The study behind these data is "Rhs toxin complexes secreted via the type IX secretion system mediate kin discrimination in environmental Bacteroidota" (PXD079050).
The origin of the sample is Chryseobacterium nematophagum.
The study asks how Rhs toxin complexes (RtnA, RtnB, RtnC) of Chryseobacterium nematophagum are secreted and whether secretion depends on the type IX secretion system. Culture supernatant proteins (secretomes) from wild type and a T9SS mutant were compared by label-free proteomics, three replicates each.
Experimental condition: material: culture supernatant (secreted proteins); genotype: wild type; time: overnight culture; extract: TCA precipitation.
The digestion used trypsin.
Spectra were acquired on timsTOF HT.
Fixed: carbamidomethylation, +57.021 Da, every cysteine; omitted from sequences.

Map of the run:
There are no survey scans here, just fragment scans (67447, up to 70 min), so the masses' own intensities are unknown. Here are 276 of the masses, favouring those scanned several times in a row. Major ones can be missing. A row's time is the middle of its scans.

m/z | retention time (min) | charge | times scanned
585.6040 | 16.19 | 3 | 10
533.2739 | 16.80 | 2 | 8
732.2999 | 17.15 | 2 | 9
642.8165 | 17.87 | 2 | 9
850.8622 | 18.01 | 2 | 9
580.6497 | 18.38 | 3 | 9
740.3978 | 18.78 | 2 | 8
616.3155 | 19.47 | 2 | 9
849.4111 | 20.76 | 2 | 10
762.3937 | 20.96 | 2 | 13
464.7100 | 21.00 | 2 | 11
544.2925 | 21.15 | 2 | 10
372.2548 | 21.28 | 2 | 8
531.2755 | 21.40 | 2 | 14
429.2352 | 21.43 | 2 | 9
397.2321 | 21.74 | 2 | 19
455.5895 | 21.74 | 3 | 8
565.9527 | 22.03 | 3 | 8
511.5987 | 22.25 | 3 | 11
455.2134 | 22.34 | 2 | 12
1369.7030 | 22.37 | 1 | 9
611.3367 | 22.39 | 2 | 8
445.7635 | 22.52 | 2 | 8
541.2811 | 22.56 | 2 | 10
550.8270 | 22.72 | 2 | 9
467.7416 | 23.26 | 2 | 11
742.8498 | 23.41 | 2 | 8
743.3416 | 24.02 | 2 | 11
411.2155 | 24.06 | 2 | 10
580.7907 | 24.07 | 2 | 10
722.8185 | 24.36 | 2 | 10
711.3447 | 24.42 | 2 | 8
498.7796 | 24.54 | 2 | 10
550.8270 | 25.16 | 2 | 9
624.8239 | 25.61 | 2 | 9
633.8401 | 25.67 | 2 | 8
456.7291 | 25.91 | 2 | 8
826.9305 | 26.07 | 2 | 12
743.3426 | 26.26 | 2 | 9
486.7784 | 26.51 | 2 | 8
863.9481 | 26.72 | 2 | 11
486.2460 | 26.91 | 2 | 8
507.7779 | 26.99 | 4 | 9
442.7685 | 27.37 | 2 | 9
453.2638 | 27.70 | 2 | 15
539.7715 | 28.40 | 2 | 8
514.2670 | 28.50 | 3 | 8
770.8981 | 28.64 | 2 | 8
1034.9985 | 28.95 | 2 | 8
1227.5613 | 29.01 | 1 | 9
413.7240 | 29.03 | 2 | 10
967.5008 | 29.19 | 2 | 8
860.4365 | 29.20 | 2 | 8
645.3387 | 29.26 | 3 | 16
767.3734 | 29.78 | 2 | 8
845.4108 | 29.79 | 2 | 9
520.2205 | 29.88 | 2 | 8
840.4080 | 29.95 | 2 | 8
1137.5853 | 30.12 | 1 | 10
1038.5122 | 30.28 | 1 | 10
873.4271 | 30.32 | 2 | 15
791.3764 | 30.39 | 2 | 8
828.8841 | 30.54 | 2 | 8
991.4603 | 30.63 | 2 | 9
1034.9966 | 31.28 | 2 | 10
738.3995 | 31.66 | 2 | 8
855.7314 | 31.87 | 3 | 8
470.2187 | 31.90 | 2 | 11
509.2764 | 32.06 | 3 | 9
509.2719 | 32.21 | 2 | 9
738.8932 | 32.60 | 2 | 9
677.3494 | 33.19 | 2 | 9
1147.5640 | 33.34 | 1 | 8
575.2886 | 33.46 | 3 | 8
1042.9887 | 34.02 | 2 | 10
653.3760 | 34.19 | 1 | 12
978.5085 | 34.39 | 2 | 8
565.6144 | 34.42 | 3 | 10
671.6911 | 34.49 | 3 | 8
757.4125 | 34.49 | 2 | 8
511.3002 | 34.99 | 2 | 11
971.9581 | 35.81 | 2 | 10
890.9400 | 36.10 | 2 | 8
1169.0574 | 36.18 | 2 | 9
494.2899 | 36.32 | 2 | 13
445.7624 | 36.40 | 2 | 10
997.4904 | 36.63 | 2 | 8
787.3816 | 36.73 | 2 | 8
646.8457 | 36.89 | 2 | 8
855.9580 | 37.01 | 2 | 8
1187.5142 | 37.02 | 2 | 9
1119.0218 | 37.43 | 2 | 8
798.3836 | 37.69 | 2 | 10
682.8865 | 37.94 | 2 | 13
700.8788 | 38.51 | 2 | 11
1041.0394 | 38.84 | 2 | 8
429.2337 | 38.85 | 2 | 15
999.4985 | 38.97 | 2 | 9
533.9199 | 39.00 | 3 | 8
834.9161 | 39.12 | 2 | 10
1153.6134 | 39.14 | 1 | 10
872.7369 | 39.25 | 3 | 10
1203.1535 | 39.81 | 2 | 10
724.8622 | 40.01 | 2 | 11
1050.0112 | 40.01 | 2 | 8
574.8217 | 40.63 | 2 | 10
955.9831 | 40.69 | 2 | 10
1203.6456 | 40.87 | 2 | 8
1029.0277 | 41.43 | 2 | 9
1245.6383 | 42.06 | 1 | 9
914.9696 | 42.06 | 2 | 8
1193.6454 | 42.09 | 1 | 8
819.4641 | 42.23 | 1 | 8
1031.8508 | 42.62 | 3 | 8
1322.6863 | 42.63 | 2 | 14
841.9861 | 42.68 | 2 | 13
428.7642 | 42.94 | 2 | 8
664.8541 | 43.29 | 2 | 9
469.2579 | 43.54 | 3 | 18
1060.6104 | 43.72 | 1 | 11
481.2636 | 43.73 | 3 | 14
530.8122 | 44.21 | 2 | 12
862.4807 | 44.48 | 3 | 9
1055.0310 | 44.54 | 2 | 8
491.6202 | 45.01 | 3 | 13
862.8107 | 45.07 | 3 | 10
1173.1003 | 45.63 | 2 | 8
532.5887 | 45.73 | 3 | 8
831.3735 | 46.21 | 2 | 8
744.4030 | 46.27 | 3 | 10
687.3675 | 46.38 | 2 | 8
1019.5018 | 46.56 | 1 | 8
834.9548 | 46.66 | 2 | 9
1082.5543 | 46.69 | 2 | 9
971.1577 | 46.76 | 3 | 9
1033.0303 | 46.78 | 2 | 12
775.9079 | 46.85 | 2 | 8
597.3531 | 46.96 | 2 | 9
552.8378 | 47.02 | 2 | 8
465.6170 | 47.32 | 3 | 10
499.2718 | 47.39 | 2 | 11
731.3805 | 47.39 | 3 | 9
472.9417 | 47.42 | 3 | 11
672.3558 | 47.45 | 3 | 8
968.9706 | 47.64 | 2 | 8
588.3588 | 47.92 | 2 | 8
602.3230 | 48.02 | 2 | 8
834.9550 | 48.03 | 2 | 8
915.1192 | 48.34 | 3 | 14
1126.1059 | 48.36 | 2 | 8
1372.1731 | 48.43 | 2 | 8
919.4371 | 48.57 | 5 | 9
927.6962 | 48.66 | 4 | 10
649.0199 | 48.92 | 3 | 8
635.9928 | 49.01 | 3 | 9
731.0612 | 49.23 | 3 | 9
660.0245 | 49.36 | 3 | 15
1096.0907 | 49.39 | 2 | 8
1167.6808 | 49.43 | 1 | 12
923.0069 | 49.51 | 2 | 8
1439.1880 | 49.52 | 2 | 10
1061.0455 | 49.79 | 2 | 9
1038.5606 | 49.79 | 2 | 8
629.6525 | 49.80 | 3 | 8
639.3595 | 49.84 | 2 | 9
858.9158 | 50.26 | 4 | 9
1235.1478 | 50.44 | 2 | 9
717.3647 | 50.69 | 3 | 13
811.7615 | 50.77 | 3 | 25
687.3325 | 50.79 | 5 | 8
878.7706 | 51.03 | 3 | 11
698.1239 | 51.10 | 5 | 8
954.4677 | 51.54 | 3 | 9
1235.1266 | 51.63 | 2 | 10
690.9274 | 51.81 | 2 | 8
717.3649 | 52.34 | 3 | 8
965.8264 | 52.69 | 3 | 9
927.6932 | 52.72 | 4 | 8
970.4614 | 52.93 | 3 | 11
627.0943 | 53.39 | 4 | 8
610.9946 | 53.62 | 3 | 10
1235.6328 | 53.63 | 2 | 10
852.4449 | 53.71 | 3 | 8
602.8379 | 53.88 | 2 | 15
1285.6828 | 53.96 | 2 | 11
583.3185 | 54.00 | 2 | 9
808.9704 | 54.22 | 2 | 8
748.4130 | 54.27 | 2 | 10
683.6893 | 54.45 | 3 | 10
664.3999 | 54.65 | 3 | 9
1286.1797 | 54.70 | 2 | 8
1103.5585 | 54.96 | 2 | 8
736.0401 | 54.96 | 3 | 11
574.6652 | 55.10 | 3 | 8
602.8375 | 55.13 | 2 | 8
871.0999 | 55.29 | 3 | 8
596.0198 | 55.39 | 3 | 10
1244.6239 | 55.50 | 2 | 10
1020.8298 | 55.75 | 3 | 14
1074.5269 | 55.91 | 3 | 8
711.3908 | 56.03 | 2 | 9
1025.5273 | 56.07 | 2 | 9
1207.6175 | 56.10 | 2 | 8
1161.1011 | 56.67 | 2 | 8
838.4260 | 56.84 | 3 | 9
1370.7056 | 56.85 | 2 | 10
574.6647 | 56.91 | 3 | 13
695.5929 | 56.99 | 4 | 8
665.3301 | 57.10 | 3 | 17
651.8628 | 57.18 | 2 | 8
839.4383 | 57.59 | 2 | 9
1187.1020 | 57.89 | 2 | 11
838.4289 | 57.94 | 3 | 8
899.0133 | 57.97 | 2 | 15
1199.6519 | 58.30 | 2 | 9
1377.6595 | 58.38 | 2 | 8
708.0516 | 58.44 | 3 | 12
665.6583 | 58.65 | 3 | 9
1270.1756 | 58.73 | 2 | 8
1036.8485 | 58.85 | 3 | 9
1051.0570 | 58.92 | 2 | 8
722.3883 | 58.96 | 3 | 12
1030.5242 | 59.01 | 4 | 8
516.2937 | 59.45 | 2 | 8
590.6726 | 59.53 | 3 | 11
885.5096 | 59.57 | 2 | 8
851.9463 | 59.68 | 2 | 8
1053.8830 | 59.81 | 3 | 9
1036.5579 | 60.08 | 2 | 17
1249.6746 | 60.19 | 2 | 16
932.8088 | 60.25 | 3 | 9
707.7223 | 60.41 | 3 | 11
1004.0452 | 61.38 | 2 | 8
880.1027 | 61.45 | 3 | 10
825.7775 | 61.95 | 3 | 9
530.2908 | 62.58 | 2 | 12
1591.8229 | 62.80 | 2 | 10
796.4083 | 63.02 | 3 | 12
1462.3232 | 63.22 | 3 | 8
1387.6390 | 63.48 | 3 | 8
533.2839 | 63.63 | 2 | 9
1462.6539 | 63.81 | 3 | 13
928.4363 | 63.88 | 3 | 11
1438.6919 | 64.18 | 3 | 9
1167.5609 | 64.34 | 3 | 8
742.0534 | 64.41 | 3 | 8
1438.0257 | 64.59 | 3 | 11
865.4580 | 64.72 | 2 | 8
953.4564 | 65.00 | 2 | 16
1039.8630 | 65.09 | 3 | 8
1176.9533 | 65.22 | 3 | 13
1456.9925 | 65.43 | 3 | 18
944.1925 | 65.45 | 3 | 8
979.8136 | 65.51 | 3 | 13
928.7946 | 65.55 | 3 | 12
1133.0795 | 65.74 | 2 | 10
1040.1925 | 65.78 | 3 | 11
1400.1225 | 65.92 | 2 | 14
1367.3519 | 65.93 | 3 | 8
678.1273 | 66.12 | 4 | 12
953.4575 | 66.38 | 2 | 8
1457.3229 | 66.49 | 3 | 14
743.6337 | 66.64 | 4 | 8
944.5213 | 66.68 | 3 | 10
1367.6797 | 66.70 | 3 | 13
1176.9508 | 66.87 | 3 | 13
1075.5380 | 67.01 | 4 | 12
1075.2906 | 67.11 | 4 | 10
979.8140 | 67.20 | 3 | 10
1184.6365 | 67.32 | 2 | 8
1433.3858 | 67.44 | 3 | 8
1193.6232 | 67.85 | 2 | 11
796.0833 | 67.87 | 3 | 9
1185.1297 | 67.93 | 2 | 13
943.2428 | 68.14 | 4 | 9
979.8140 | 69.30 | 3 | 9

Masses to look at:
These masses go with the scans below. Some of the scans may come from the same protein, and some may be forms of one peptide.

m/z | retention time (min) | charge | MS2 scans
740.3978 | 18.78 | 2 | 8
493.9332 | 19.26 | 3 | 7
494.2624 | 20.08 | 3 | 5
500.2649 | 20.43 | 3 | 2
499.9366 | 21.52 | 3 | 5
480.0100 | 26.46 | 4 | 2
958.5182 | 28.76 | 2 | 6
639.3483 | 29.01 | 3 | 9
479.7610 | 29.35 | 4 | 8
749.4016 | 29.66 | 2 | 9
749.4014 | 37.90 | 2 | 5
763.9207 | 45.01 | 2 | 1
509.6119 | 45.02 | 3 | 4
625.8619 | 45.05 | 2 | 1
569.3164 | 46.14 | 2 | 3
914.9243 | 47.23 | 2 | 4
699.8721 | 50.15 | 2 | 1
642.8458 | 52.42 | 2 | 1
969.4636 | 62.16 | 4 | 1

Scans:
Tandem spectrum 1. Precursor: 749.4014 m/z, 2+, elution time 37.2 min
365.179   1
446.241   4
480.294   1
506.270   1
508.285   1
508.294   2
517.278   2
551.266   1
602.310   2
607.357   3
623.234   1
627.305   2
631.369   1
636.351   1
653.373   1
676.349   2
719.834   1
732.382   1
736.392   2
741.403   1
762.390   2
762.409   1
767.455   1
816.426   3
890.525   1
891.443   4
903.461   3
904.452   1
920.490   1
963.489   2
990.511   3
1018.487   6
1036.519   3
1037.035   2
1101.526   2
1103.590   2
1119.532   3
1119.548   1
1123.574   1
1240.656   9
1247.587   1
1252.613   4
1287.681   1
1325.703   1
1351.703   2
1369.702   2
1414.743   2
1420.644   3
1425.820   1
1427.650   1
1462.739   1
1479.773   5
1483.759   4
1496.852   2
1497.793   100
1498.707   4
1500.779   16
Suggested sequence: KEHLVEATNTEVK
Confidence: secure
From: T9SS C-terminal target domain-containing protein (D1632_04965, A0A3M7LFJ5)
Fragment matches: a4 = 480.29, b4 = 508.29, b5 = 607.36, b12^2+ = 676.35, b6 = 736.39, y7 = 762.39, y8 = 891.44, y9 = 990.51, y10 = 1103.59, b10 = 1123.57, y11 = 1240.66, b11 = 1252.61, b12 = 1351.70, y12 = 1369.70, prec = 1497.79

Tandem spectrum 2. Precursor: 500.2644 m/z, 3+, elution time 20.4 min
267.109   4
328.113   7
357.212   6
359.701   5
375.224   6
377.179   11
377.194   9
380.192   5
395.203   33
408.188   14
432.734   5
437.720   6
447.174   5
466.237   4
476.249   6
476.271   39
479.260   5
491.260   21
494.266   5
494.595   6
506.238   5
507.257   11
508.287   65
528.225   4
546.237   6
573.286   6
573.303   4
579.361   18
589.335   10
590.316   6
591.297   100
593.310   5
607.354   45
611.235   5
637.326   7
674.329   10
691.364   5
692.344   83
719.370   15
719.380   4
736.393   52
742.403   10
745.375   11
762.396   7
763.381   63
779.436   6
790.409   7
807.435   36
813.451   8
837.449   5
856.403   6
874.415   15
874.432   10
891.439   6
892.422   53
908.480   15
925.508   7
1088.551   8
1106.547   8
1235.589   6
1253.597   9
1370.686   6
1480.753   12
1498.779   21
Against scan 1, the neutral mass is about 0.98 Da heavier. Shared peaks include that scan's b4, b5 and b6. Moved by the same mass: scan 1's b11 to 1253.60, y7 to 763.38, y8 to 892.42, y12 to 1370.69.
Suggested sequence: KEHLVEATN[Deamidated]TEVK
Confidence: secure
From: T9SS C-terminal target domain-containing protein (D1632_04965, A0A3M7LFJ5)
Fragment matches: int(EH) = 267.11, y3-H2O = 357.21, b6-H2O^2+ = 359.70, y3 = 375.22, b3-H2O = 377.19, int(EHL) = 380.19, b3 = 395.20, int(TN[Deamidated]TE) = 447.17, y4 = 476.27, int(EHLV) = 479.26, b4-NH3 = 491.26, b4 = 508.29, y5-H2O = 573.29, a5 = 579.36, y5 = 591.30, b5 = 607.35, y6-H2O = 674.33, y6 = 692.34, b6-NH3 = 719.37, b6 = 736.39, y7-H2O = 745.38, y7 = 763.38, a7 = 779.44, b7-NH3 = 790.41, b7 = 807.44, y8-H2O = 874.42, y8 = 892.42, b8 = 908.48, b10-H2O = 1106.55, b11-H2O = 1235.59, b11 = 1253.60, y12 = 1370.69, prec = 1498.78

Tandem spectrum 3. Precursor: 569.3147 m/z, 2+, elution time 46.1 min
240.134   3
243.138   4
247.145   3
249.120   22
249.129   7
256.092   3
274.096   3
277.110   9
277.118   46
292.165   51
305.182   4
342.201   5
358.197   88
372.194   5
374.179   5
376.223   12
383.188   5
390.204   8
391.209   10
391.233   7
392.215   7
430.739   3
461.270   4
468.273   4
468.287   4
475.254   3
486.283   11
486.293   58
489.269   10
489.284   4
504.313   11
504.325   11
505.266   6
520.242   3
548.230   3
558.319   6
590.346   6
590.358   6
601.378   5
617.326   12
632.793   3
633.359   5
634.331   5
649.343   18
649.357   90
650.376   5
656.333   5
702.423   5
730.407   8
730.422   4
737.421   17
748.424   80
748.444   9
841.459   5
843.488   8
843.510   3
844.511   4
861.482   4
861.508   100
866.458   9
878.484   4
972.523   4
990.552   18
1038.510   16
Suggested sequence: FEIVYKPEL
Confidence: secure
From: T9SS C-terminal target domain-containing protein (D1632_04965, A0A3M7LFJ5)
Fragment matches: y2-H2O = 243.14, a2 = 249.12, b2 = 277.12, int(YK) = 292.17, int(EIV) = 342.20, y3 = 358.20, b3-H2O = 372.19, int(IVY) = 376.22, b3 = 390.20, int(VYK) = 391.23, y4-H2O = 468.29, y4 = 486.29, b4 = 489.27, int(EIVY) = 505.27, b5-H2O = 634.33, y5 = 649.36, y6-H2O = 730.41, y6 = 748.42, y7-H2O = 843.49, y7 = 861.51, y8 = 990.55

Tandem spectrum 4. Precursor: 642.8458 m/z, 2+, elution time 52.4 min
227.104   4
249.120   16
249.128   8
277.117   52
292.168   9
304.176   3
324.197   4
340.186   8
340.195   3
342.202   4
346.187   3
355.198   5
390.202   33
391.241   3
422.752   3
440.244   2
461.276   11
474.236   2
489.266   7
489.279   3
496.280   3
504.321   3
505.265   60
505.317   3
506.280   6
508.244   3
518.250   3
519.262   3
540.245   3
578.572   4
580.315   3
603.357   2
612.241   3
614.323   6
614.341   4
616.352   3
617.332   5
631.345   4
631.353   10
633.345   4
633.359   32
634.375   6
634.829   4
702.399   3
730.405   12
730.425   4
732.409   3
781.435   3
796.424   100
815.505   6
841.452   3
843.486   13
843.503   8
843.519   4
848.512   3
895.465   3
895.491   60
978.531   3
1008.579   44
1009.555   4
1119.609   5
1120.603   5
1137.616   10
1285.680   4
Against scan 3, the neutral mass is about 147.06 Da heavier. The peaks in common include that scan's b2, b3 and b4. Moved by the same mass: that scan's y3 to 505.27 (y4 here), y4 to 633.36 (y5 here), y5 to 796.42 (y6 here), y6 to 895.49 (y7 here), y7 to 1008.58 (y8 here).
Suggested sequence: FEIVYKPELF
Confidence: secure
From: T9SS C-terminal target domain-containing protein (D1632_04965, A0A3M7LFJ5)
Fragment matches: int(PE) = 227.10, a2 = 249.12, b2 = 277.12, int(YK) = 292.17, int(PEL) = 340.19, int(EIV) = 342.20, int(KPE) = 355.20, b3 = 390.20, a4 = 461.28, b4 = 489.27, y8-NH3^2+ = 496.28, int(IVYK) = 504.32, y4 = 505.27, y5 = 633.36, y6 = 796.42, y7 = 895.49, y8 = 1008.58, b9 = 1119.61, b9 isotope = 1120.60, y9 = 1137.62

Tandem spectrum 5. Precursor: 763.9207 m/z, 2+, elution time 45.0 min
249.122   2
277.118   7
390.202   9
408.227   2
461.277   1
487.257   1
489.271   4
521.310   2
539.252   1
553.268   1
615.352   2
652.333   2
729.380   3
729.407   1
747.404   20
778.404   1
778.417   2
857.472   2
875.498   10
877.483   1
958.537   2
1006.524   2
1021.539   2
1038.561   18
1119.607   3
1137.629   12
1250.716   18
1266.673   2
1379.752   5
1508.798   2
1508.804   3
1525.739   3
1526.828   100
Relative to scan 4, the neutral mass is about 242.15 Da heavier. The peaks in common include scan 4's b2, b3, b4 and b9. Shifted by that mass: scan 4's y4 to 747.40 (y6 here), y5 to 875.50 (y7 here), y6 to 1038.56 (y8 here), y7 to 1137.63 (y9 here), y8 to 1250.72 (y10 here).
Suggested sequence: FEIVYKPELFNK
Confidence: secure
From: T9SS C-terminal target domain-containing protein (D1632_04965, A0A3M7LFJ5)
Fragment matches: a2 = 249.12, b2 = 277.12, b3 = 390.20, y3 = 408.23, a4 = 461.28, int(PELF) = 487.26, b4 = 489.27, y4 = 521.31, b5 = 652.33, y6 = 747.40, y7 = 875.50, b7 = 877.48, b8 = 1006.52, y8-NH3 = 1021.54, y8 = 1038.56, b9 = 1119.61, y9 = 1137.63, y10 = 1250.72, b10 = 1266.67, y11 = 1379.75, prec = 1526.83

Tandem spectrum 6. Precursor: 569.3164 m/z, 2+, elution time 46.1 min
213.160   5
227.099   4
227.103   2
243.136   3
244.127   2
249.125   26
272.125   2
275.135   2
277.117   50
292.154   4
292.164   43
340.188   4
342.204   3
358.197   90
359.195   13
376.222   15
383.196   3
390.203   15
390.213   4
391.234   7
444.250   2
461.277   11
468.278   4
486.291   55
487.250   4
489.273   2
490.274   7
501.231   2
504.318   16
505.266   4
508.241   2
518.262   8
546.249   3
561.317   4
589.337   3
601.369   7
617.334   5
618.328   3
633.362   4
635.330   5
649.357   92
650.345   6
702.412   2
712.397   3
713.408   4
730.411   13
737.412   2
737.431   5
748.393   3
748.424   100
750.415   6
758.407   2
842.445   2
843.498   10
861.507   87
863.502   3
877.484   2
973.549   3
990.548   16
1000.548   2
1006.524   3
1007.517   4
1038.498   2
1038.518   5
Same precursor as scan 3 and at about the same time. Recurring here: scan 3's b3, b4, y3, y4, y5, y6, y7 and y8.
Suggested sequence: FEIVYKPEL
Confidence: secure
From: T9SS C-terminal target domain-containing protein (D1632_04965, A0A3M7LFJ5)
Fragment matches: int(IV) = 213.16, int(PE) = 227.10, y2-H2O = 243.14, a2 = 249.13, b2 = 277.12, int(YK) = 292.16, y3-H2O = 340.19, int(EIV) = 342.20, y3 = 358.20, int(IVY) = 376.22, b3 = 390.20, int(VYK) = 391.23, a4 = 461.28, y4-H2O = 468.28, y4 = 486.29, b4 = 489.27, int(IVYK) = 504.32, int(EIVY) = 505.27, int(YKPE) = 518.26, y5 = 649.36, y6-H2O = 730.41, y6 = 748.42, y7-H2O = 843.50, y7 = 861.51, b7 = 877.48, y8 = 990.55, b8 = 1006.52

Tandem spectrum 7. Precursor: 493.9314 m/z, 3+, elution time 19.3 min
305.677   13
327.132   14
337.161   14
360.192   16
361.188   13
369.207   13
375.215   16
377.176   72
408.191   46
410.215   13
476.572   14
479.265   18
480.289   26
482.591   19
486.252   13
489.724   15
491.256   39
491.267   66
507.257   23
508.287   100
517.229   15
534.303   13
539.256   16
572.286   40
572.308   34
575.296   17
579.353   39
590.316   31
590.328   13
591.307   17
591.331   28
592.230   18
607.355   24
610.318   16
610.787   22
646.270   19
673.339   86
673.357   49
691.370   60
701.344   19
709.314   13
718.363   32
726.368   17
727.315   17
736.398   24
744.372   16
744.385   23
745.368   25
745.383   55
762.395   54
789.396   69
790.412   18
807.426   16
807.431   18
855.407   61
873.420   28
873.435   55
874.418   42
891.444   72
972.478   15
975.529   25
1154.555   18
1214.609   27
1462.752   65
Suggested sequence: KEHLVEAT[Dehydrated]NTEVK
Confidence: outside chance
Not ruled out: KEHLVEATNT[Dehydrated]EVK (outside chance); KEHLVEATNTE[Dehydrated]VK (outside chance)
From: T9SS C-terminal target domain-containing protein (D1632_04965, A0A3M7LFJ5), if the peptide is right
Fragment matches under the best match: b6-NH3^2+ = 360.19, a4 = 480.29, b4-NH3 = 491.26, b4 = 508.29, y5-H2O = 572.31, y5 = 590.32, b5-NH3 = 590.33, b5 = 607.36, y6 = 673.36, y7-H2O = 726.37, b6 = 736.40, y7 = 744.39, b7-NH3 = 790.41, b7 = 807.43, y8-H2O = 855.41, y8 = 873.44

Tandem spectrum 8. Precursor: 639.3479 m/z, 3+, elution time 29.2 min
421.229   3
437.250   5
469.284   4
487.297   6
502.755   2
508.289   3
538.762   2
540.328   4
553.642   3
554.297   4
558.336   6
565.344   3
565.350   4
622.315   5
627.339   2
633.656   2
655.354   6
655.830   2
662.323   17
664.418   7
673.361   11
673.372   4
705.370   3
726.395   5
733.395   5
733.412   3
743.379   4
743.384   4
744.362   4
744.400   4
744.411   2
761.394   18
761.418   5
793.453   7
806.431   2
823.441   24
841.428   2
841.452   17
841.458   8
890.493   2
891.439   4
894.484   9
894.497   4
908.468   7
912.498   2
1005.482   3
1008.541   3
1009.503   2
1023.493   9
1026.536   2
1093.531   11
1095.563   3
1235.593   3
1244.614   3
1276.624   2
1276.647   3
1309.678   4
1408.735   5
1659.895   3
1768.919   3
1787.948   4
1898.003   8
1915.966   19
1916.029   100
Compared with scan 1, the neutral mass is about 418.23 Da heavier. The peaks in common include that scan's b4. Shifted by that mass: that scan's y8 to 1309.68 (y11 here), y9 to 1408.74 (y12 here), y12 to 1787.95 (y15 here).
Suggested sequence: KEHLVEATNTEVKVYR
Confidence: secure
From: T9SS C-terminal target domain-containing protein (D1632_04965, A0A3M7LFJ5)
Fragment matches: y3 = 437.25, b9-H2O^2+ = 502.76, b4 = 508.29, y4 = 565.34, y11^2+ = 655.35, y5 = 664.42, y13^2+ = 761.42, y6 = 793.45, y15^2+ = 894.48, y7 = 894.50, b8 = 908.47, b9-NH3 = 1005.48, y8 = 1008.54, b11-NH3 = 1235.59, y11 = 1309.68, y12 = 1408.74, y15 = 1787.95, prec = 1916.03

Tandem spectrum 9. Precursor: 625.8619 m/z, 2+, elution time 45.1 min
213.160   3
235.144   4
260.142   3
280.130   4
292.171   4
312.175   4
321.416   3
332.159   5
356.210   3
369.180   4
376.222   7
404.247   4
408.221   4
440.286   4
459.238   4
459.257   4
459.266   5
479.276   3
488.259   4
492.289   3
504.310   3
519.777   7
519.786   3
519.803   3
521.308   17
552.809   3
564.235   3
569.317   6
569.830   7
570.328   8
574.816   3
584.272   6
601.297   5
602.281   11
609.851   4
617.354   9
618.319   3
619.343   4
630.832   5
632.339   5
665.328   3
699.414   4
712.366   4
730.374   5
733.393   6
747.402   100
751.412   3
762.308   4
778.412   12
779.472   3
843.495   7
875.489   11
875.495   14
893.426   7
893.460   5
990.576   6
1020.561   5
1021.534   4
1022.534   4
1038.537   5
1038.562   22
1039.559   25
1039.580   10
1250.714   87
Relative to scan 5, this peptide measures about 276.12 Da lighter. The peaks in common include that scan's y3, y4, y6, y7 and y8. Shifted by that mass: scan 5's b4 to 213.16 (b2 here), b5 to 376.22 (b3 here), b9 to 843.50 (b7 here), b10 to 990.58 (b8 here).
Suggested sequence: IVYKPELFNK
Confidence: secure
From: T9SS C-terminal target domain-containing protein (D1632_04965, A0A3M7LFJ5)
Fragment matches: b2 = 213.16, b3 = 376.22, y3 = 408.22, b4 = 504.31, y8^2+ = 519.79, y4 = 521.31, b9^2+ = 552.81, y9^2+ = 569.32, int(PELFN) = 601.30, prec-NH3^2+ = 617.35, y5-H2O = 632.34, y6-NH3 = 730.37, y6 = 747.40, b7 = 843.50, y7 = 875.50, b8 = 990.58, y8-H2O = 1020.56, y8-NH3 = 1021.53, y8-NH3 isotope = 1022.53, y8 = 1038.56, y8 isotope = 1039.56, prec = 1250.71

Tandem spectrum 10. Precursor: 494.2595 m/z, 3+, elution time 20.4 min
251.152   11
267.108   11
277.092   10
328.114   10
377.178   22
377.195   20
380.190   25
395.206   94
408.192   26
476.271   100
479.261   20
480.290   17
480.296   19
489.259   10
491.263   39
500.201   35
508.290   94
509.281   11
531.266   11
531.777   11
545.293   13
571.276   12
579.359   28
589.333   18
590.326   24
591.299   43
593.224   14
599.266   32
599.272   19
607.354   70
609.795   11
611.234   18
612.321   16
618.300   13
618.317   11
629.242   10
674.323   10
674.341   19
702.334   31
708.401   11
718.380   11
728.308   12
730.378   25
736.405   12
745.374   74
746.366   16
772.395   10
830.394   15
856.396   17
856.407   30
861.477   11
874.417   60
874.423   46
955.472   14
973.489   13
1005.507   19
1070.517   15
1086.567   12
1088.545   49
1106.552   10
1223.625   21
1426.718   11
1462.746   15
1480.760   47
Against scan 1, the neutral mass is about 17.03 Da lighter. Recurring here: that scan's b4, b5 and b6. Moved by the same mass: that scan's b10 to 1106.55, y7 to 745.37, y8 to 874.42, y9 to 973.49, y10 to 1086.57.
Suggested sequence: KEHLVEATN[Ammonia-loss]TEVK
Confidence: uncertain
From: T9SS C-terminal target domain-containing protein (D1632_04965, A0A3M7LFJ5), if the peptide is right
Fragment matches: int(HL) = 251.15, int(EH) = 267.11, int(N[Ammonia-loss]TE) = 328.11, b3-H2O = 377.20, b3 = 395.21, y4 = 476.27, int(EHLV) = 479.26, a4 = 480.30, b4-NH3 = 491.26, b4 = 508.29, b5-NH3 = 590.33, b5 = 607.35, b11-NH3^2+ = 609.80, y11^2+ = 612.32, b11^2+ = 618.30, y6 = 674.34, b6-H2O = 718.38, b6 = 736.41, y7 = 745.37, y8-H2O = 856.41, y8 = 874.42, y9-H2O = 955.47, y9 = 973.49, b9 = 1005.51, y10 = 1086.57, b10-H2O = 1088.55, b10 = 1106.55, y11 = 1223.63

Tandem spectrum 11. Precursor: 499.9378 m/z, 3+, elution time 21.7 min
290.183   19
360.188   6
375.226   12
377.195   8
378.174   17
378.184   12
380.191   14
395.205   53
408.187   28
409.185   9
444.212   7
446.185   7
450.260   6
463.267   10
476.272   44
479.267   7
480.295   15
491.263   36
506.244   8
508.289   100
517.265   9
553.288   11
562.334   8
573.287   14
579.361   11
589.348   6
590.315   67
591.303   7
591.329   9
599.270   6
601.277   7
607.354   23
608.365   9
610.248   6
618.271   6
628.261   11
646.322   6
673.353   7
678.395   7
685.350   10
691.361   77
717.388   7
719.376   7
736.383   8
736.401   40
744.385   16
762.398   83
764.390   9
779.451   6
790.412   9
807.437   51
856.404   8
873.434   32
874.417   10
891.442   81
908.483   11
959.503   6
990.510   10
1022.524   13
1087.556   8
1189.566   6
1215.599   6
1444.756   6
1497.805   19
Same neutral mass as scan 1, at another charge, but 15 min earlier. Recurring here: scan 1's b4, b5, b6, y7, y8 and y9.
Suggested sequence: KEHLVEATNTEVK
Confidence: secure
From: T9SS C-terminal target domain-containing protein (D1632_04965, A0A3M7LFJ5)
Fragment matches: b6-NH3^2+ = 360.19, y3 = 375.23, b3-H2O = 377.20, b3-NH3 = 378.17, int(EHL) = 380.19, b3 = 395.21, int(NTEV) = 444.21, int(TNTE) = 446.19, y4 = 476.27, a4 = 480.30, b4-NH3 = 491.26, b4 = 508.29, b10-H2O^2+ = 553.29, y5-NH3 = 573.29, a5 = 579.36, b5-H2O = 589.35, y5 = 590.32, b5 = 607.35, y6-H2O = 673.35, y12^2+ = 685.35, y6 = 691.36, b6-NH3 = 719.38, b6 = 736.40, y7-H2O = 744.39, y7 = 762.40, b7-NH3 = 790.41, b7 = 807.44, y8-H2O = 873.43, y8-NH3 = 874.42, y8 = 891.44, b8 = 908.48, y9 = 990.51, b9 = 1022.52

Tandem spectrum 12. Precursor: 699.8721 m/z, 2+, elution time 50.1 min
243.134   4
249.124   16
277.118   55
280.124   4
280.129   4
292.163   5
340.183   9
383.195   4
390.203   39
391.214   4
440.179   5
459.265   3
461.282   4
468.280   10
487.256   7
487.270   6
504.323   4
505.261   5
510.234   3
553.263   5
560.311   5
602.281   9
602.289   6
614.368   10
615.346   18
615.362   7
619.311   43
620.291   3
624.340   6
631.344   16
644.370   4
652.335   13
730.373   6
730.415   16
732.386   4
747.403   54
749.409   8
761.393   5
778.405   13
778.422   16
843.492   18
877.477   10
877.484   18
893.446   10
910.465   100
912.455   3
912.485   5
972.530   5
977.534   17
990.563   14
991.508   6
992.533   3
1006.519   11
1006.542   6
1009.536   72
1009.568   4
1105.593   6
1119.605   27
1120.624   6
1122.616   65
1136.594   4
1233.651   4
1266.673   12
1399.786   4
Relative to scan 4, the neutral mass is about 114.05 Da heavier. The peaks in common include scan 4's b2, b3 and b9. Moved by the same mass: that scan's y4 to 619.31 (y5 here), y5 to 747.40 (y6 here), y6 to 910.47 (y7 here), y7 to 1009.54 (y8 here), y8 to 1122.62 (y9 here).
Suggested sequence: FEIVYKPELFN
Confidence: secure
From: T9SS C-terminal target domain-containing protein (D1632_04965, A0A3M7LFJ5)
Fragment matches: int(EI) = 243.13, a2 = 249.12, b2 = 277.12, y2 = 280.13, b3 = 390.20, int(KPEL) = 468.28, int(PELF) = 487.26, b9^2+ = 560.31, y5-NH3 = 602.28, y5 = 619.31, a5 = 624.34, b5 = 652.34, y6-NH3 = 730.37, y6 = 747.40, b7 = 877.48, y7-NH3 = 893.45, y7 = 910.47, b8 = 1006.52, y8 = 1009.54, y9-NH3 = 1105.59, b9 = 1119.61, y9 = 1122.62, y10-H2O = 1233.65, b10 = 1266.67

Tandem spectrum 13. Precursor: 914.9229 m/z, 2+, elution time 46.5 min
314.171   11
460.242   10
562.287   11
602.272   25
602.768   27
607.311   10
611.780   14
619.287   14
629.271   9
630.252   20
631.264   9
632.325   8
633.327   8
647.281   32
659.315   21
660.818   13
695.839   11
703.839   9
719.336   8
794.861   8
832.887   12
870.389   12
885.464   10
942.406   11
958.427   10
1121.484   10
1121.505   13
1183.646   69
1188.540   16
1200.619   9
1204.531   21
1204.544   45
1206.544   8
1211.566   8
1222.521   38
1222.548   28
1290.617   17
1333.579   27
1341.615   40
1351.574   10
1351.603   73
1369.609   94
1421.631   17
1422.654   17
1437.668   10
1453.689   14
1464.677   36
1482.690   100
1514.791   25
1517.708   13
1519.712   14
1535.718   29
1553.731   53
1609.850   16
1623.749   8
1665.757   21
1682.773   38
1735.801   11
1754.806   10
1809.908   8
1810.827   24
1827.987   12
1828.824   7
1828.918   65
Suggested sequence: YVDLHNESYTFLAEAG
Confidence: secure
From: T9SS C-terminal target domain-containing protein (D1632_04965, A0A3M7LFJ5)
Fragment matches: int(LAE) = 314.17, y5 = 460.24, b10-H2O^2+ = 602.77, y6 = 607.31, b10^2+ = 611.78, b14-H2O^2+ = 832.89, b8 = 958.43, b9 = 1121.48, b10-H2O = 1204.53, b10 = 1222.55, a11 = 1341.62, b11-H2O = 1351.60, b11 = 1369.61, b12-H2O = 1464.68, b12 = 1482.69, b13-H2O = 1535.72, b13 = 1553.73, b14 = 1682.77, b15-H2O = 1735.80

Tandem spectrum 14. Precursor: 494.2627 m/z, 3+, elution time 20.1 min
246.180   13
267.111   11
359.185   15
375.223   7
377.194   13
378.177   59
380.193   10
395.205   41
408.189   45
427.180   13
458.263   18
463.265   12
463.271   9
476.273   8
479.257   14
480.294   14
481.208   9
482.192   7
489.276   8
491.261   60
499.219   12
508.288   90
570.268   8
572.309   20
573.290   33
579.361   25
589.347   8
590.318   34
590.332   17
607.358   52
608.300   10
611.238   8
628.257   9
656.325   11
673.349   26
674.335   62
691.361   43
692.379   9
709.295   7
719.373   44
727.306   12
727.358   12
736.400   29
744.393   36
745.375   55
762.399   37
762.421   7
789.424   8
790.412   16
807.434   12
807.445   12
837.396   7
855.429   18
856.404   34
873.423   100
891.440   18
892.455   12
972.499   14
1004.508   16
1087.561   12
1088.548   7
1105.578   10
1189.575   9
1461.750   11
Suggested sequence: no reliable match

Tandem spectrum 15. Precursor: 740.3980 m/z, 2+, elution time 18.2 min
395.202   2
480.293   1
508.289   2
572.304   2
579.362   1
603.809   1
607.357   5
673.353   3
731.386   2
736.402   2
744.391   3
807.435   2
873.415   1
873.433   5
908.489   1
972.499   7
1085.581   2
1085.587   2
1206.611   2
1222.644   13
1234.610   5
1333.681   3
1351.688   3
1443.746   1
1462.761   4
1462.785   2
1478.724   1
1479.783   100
Relative to scan 1, the neutral mass is about 18.01 Da lighter. The peaks in common include that scan's b4, b5 and b6. Moved by the same mass: scan 1's b11 to 1234.61, b12 to 1333.68, y7 to 744.39, y8 to 873.43, y9 to 972.50.
Suggested sequence: KEHLVEATNT[Dehydrated]EVK
Confidence: uncertain
Not ruled out: KEHLVEATNTE[Dehydrated]VK (outside chance)
From: T9SS C-terminal target domain-containing protein (D1632_04965, A0A3M7LFJ5)
Fragment matches under the best match: b3 = 395.20, a4 = 480.29, b4 = 508.29, y5 = 572.30, a5 = 579.36, b5 = 607.36, y6 = 673.35, prec-H2O^2+ = 731.39, b6 = 736.40, y7 = 744.39, b7 = 807.44, y8 = 873.43, b8 = 908.49, y9 = 972.50, y10 = 1085.58, a11 = 1206.61, y11 = 1222.64, b11 = 1234.61, b12 = 1333.68, y12 = 1351.69, prec = 1479.78

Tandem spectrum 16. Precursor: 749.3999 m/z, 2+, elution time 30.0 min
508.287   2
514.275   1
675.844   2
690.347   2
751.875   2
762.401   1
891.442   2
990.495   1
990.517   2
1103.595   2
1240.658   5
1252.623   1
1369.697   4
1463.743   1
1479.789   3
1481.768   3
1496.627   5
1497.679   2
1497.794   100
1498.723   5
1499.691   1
The same precursor as scan 1, but 7 min earlier. The peaks in common include that scan's b4, b11, y7, y8, y9, y10, y11 and y12.
Suggested sequence: KEHLVEATNTEVK
Confidence: probable
From: T9SS C-terminal target domain-containing protein (D1632_04965, A0A3M7LFJ5)
Fragment matches: b4 = 508.29, y7 = 762.40, y8 = 891.44, y9 = 990.52, y10 = 1103.60, y11 = 1240.66, b11 = 1252.62, y12 = 1369.70, prec = 1497.79

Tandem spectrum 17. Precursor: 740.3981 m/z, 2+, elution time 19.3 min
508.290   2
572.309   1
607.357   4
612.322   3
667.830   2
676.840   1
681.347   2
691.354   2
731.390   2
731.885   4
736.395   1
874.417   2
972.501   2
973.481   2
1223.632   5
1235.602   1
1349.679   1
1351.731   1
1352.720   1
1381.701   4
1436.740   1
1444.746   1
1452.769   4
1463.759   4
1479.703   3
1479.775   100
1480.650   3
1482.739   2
Suggested sequence: KEHLVEATNT[Dehydrated]EVK
Confidence: outside chance
Not ruled out: KEHLVEATNTE[Dehydrated]VK (outside chance)
From: T9SS C-terminal target domain-containing protein (D1632_04965, A0A3M7LFJ5), if the peptide is right
Fragment matches under the best match: b4 = 508.29, y5 = 572.31, b5 = 607.36, y12-NH3^2+ = 667.83, prec-H2O^2+ = 731.39, prec-NH3^2+ = 731.89, b6 = 736.40, y9 = 972.50, prec = 1479.78

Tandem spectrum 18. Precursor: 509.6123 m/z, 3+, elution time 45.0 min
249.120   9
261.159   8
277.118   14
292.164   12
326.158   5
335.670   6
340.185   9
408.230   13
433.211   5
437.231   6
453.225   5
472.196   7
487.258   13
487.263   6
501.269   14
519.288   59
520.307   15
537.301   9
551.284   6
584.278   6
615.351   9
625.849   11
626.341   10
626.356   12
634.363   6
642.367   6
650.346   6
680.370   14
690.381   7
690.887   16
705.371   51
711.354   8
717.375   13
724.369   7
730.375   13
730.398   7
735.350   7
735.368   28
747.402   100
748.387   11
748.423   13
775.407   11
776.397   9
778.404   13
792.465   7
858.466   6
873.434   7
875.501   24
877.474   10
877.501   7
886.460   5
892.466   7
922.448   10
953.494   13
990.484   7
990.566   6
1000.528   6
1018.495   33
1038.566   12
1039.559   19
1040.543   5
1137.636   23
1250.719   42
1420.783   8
The same neutral mass as scan 5, in a different charge state and at about the same time. The peaks in common include scan 5's b2, b7, y3, y6, y7, y8, y9 and y10.
Suggested sequence: FEIVYKPELFNK
Confidence: secure
From: T9SS C-terminal target domain-containing protein (D1632_04965, A0A3M7LFJ5)
Fragment matches: a2 = 249.12, y2 = 261.16, b2 = 277.12, int(PEL) = 340.19, y3 = 408.23, int(PELF) = 487.26, y10^2+ = 625.85, y10^2+ isotope = 626.36, y5 = 650.35, y11^2+ = 690.38, y6-NH3 = 730.38, y6 = 747.40, y7-NH3 = 858.47, y7 = 875.50, b7 = 877.47, y8 = 1038.57, y9 = 1137.64, y10 = 1250.72

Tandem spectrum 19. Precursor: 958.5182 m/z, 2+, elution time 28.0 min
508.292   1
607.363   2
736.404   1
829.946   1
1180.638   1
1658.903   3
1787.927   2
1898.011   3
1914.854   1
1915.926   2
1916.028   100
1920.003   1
Relative to scan 11, the neutral mass is about 418.23 Da heavier. Recurring here: scan 11's b4, b5 and b6. Shifted by that mass: scan 11's y7 to 1180.64 (y10 here).
Suggested sequence: KEHLVEATNTEVKVYR
Confidence: probable
From: T9SS C-terminal target domain-containing protein (D1632_04965, A0A3M7LFJ5)
Fragment matches: b4 = 508.29, b5 = 607.36, b6 = 736.40, y14^2+ = 829.95, y10 = 1180.64, y14 = 1658.90, y15 = 1787.93, prec = 1916.03

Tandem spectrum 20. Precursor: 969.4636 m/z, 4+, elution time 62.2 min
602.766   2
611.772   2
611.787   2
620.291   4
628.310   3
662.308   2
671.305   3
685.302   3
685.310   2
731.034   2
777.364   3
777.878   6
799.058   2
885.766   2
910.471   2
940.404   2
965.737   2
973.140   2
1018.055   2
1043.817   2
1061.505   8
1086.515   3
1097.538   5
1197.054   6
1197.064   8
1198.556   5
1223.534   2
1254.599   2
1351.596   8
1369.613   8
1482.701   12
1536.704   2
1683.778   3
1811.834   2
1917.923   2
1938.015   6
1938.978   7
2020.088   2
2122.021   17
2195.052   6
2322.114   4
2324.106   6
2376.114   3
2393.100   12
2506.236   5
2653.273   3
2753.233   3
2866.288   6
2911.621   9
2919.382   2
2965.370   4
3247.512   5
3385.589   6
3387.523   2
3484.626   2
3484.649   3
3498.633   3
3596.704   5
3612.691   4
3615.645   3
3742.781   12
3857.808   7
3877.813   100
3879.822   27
Against scan 13, this peptide measures about 2045.99 Da heavier. Recurring here: that scan's b10^2+, b11 and b12. Moved by the same mass: scan 13's y5 to 2506.24 (y21 here), y6 to 2653.27 (y22 here).
Suggested sequence: YVDLHNESYTFLAEAGEEHDRFEIVYKPELFN
Confidence: probable
From: T9SS C-terminal target domain-containing protein (D1632_04965, A0A3M7LFJ5)
Fragment matches: b10-H2O^2+ = 602.77, b10^2+ = 611.77, b5 = 628.31, b11^2+ = 685.31, b13^2+ = 777.36, y7 = 910.47, b8-H2O = 940.40, y24^3+ = 973.14, y17^2+ = 1061.51, y20^2+ = 1197.06, b11-H2O = 1351.60, b11 = 1369.61, b12 = 1482.70, b13-NH3 = 1536.70, y28-H2O^2+ = 1683.78, y15-H2O = 1917.92, y17 = 2122.02, y19 = 2322.11, y20-NH3 = 2376.11, y20 = 2393.10, y21 = 2506.24, y22 = 2653.27, b23 = 2753.23, b24 = 2866.29, b25 = 2965.37, y27 = 3247.51, y30 = 3612.69, b31 = 3742.78

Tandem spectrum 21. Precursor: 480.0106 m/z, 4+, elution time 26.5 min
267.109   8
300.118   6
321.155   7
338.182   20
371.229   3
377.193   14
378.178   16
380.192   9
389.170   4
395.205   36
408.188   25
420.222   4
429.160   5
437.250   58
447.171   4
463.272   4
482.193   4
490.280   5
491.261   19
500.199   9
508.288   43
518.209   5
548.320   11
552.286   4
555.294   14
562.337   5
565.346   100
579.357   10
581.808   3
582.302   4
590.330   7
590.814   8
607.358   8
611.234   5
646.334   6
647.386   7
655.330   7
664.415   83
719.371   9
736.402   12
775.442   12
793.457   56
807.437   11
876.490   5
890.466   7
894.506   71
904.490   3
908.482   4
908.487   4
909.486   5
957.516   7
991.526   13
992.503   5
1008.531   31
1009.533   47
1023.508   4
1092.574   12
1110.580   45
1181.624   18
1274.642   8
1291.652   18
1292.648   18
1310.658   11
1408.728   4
Compared with scan 8, this peptide measures about 0.99 Da heavier. Recurring here: scan 8's b4, b8, y3, y4, y5, y6 and y7. Moved by the same mass: scan 8's y8 to 1009.53, y11 to 1310.66.
Suggested sequence: KEHLVEATN[Deamidated]TEVKVYR
Confidence: favoured
Not ruled out: KEHLVEATNTEVKVYR with an M+1 precursor (outside chance)
From: T9SS C-terminal target domain-containing protein (D1632_04965, A0A3M7LFJ5)
Fragment matches under the best match: int(EH) = 267.11, y2-NH3 = 321.16, y2 = 338.18, b3-H2O = 377.19, b3-NH3 = 378.18, int(EHL) = 380.19, int(ATN[Deamidated]T) = 389.17, b3 = 395.21, y3-NH3 = 420.22, y3 = 437.25, int(TN[Deamidated]TE) = 447.17, b4-H2O = 490.28, b4-NH3 = 491.26, b4 = 508.29, y4-NH3 = 548.32, y4 = 565.35, a5 = 579.36, y10-H2O^2+ = 582.30, b5-NH3 = 590.33, b5 = 607.36, y5-NH3 = 647.39, y5 = 664.42, b6-NH3 = 719.37, b6 = 736.40, y6-H2O = 775.44, y6 = 793.46, b7 = 807.44, y7-H2O = 876.49, b8-H2O = 890.47, y7 = 894.51, b8 = 908.48, b8 isotope = 909.49, y8-H2O = 991.53, y8-NH3 = 992.50, y8 = 1009.53, b9 = 1023.51, y9-H2O = 1092.57, y9 = 1110.58, y10 = 1181.62, y11-H2O = 1292.65, y11 = 1310.66

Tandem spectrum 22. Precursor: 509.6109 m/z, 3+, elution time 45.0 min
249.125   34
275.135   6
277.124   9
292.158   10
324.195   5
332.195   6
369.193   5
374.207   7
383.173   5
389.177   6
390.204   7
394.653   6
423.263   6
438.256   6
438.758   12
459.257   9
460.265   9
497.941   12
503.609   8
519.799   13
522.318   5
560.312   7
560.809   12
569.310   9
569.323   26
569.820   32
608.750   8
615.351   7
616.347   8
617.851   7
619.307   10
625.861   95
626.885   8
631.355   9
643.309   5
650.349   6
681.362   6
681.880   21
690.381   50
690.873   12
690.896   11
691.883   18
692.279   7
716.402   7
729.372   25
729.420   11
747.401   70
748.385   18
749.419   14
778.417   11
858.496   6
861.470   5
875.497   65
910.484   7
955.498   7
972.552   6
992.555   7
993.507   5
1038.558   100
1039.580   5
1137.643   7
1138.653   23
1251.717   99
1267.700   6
The same precursor as scan 18 and at about the same time. Shared peaks include scan 18's y5, y6, y7, y8, y9, y10^2+ and y11^2+.
Suggested sequence: FEIVYKPELFNK
Confidence: secure
From: T9SS C-terminal target domain-containing protein (D1632_04965, A0A3M7LFJ5)
Fragment matches: a2 = 249.13, y6^2+ = 374.21, b3 = 390.20, y7^2+ = 438.26, prec-H2O^3+ = 503.61, b9^2+ = 560.31, y9-NH3^2+ = 560.81, y9^2+ = 569.32, y9^2+ isotope = 569.82, y10^2+ = 625.86, y5 = 650.35, y11-NH3^2+ = 681.88, y11^2+ = 690.38, b11^2+ = 690.87, y6 = 747.40, y7 = 875.50, y8 = 1038.56, y9 = 1137.64

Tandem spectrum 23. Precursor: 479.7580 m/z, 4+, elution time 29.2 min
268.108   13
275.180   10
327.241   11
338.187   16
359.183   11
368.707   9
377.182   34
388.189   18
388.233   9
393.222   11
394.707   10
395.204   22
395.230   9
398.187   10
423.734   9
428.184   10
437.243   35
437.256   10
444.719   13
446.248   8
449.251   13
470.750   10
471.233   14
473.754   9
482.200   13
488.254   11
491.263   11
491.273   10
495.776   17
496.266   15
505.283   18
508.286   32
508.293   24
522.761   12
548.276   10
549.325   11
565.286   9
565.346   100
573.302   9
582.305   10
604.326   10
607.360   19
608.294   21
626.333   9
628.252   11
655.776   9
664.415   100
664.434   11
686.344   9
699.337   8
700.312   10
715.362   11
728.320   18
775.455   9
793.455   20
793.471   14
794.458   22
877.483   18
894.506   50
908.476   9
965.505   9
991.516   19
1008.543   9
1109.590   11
Same neutral mass as scan 8, in a different charge state and at about the same time. The peaks in common include that scan's b4, b8, y3, y4, y5, y6, y7 and y8.
Suggested sequence: KEHLVEATNTEVKVYR
Confidence: secure
From: T9SS C-terminal target domain-containing protein (D1632_04965, A0A3M7LFJ5)
Fragment matches: int(VKV) = 327.24, y2 = 338.19, b6^2+ = 368.71, y6-H2O^2+ = 388.23, b3 = 395.20, y3 = 437.26, b4-NH3 = 491.26, y8-H2O^2+ = 495.78, y8-NH3^2+ = 496.27, b4 = 508.29, y4 = 565.35, y10-NH3^2+ = 582.31, b5 = 607.36, y5 = 664.42, y6-H2O = 775.46, y6 = 793.46, y7-NH3 = 877.48, y7 = 894.51, b8 = 908.48, y8-NH3 = 991.52, y8 = 1008.54, y9 = 1109.59

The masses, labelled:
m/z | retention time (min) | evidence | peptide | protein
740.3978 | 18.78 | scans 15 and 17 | KEHLVEATNT[Dehydrated]EVK (site uncertain) | T9SS C-terminal target domain-containing protein (A0A3M7LFJ5)
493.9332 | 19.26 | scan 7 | KEHLVEAT[Dehydrated]NTEVK (only a guess) | T9SS C-terminal target domain-containing protein (A0A3M7LFJ5), if the peptide is right
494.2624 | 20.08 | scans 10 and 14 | KEHLVEATN[Ammonia-loss]TEVK (uncertain) | T9SS C-terminal target domain-containing protein (A0A3M7LFJ5), if the peptide is right
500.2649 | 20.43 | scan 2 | KEHLVEATN[Deamidated]TEVK | T9SS C-terminal target domain-containing protein (A0A3M7LFJ5)
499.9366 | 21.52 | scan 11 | KEHLVEATNTEVK | T9SS C-terminal target domain-containing protein (A0A3M7LFJ5)
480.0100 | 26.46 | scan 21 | KEHLVEATN[Deamidated]TEVKVYR (uncertain) | T9SS C-terminal target domain-containing protein (A0A3M7LFJ5)
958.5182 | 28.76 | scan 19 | KEHLVEATNTEVKVYR | T9SS C-terminal target domain-containing protein (A0A3M7LFJ5)
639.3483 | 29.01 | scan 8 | KEHLVEATNTEVKVYR | T9SS C-terminal target domain-containing protein (A0A3M7LFJ5)
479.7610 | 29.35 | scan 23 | KEHLVEATNTEVKVYR | T9SS C-terminal target domain-containing protein (A0A3M7LFJ5)
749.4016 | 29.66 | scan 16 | KEHLVEATNTEVK | T9SS C-terminal target domain-containing protein (A0A3M7LFJ5)
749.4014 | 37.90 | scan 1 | KEHLVEATNTEVK | T9SS C-terminal target domain-containing protein (A0A3M7LFJ5)
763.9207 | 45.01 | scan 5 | FEIVYKPELFNK | T9SS C-terminal target domain-containing protein (A0A3M7LFJ5)
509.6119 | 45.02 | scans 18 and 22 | FEIVYKPELFNK | T9SS C-terminal target domain-containing protein (A0A3M7LFJ5)
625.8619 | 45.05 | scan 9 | IVYKPELFNK | T9SS C-terminal target domain-containing protein (A0A3M7LFJ5)
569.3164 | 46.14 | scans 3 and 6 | FEIVYKPEL | T9SS C-terminal target domain-containing protein (A0A3M7LFJ5)
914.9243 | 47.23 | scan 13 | YVDLHNESYTFLAEAG | T9SS C-terminal target domain-containing protein (A0A3M7LFJ5)
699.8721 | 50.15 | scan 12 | FEIVYKPELFN | T9SS C-terminal target domain-containing protein (A0A3M7LFJ5)
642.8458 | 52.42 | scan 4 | FEIVYKPELF | T9SS C-terminal target domain-containing protein (A0A3M7LFJ5)
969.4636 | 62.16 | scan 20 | YVDLHNESYTFLAEAGEEHDRFEIVYKPELFN | T9SS C-terminal target domain-containing protein (A0A3M7LFJ5)

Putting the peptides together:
- Scans 1, 2, 3, 4, 5, 6, 8, 9, 11, 12, 13, 15, 16, 18, 19, 20, 21, 22 and 23: 9 peptides of T9SS C-terminal target domain-containing protein (D1632_04965, A0A3M7LFJ5). These scans cover residues 695-743 of its 806 residues. Scans 7, 10 and 17 may belong here too.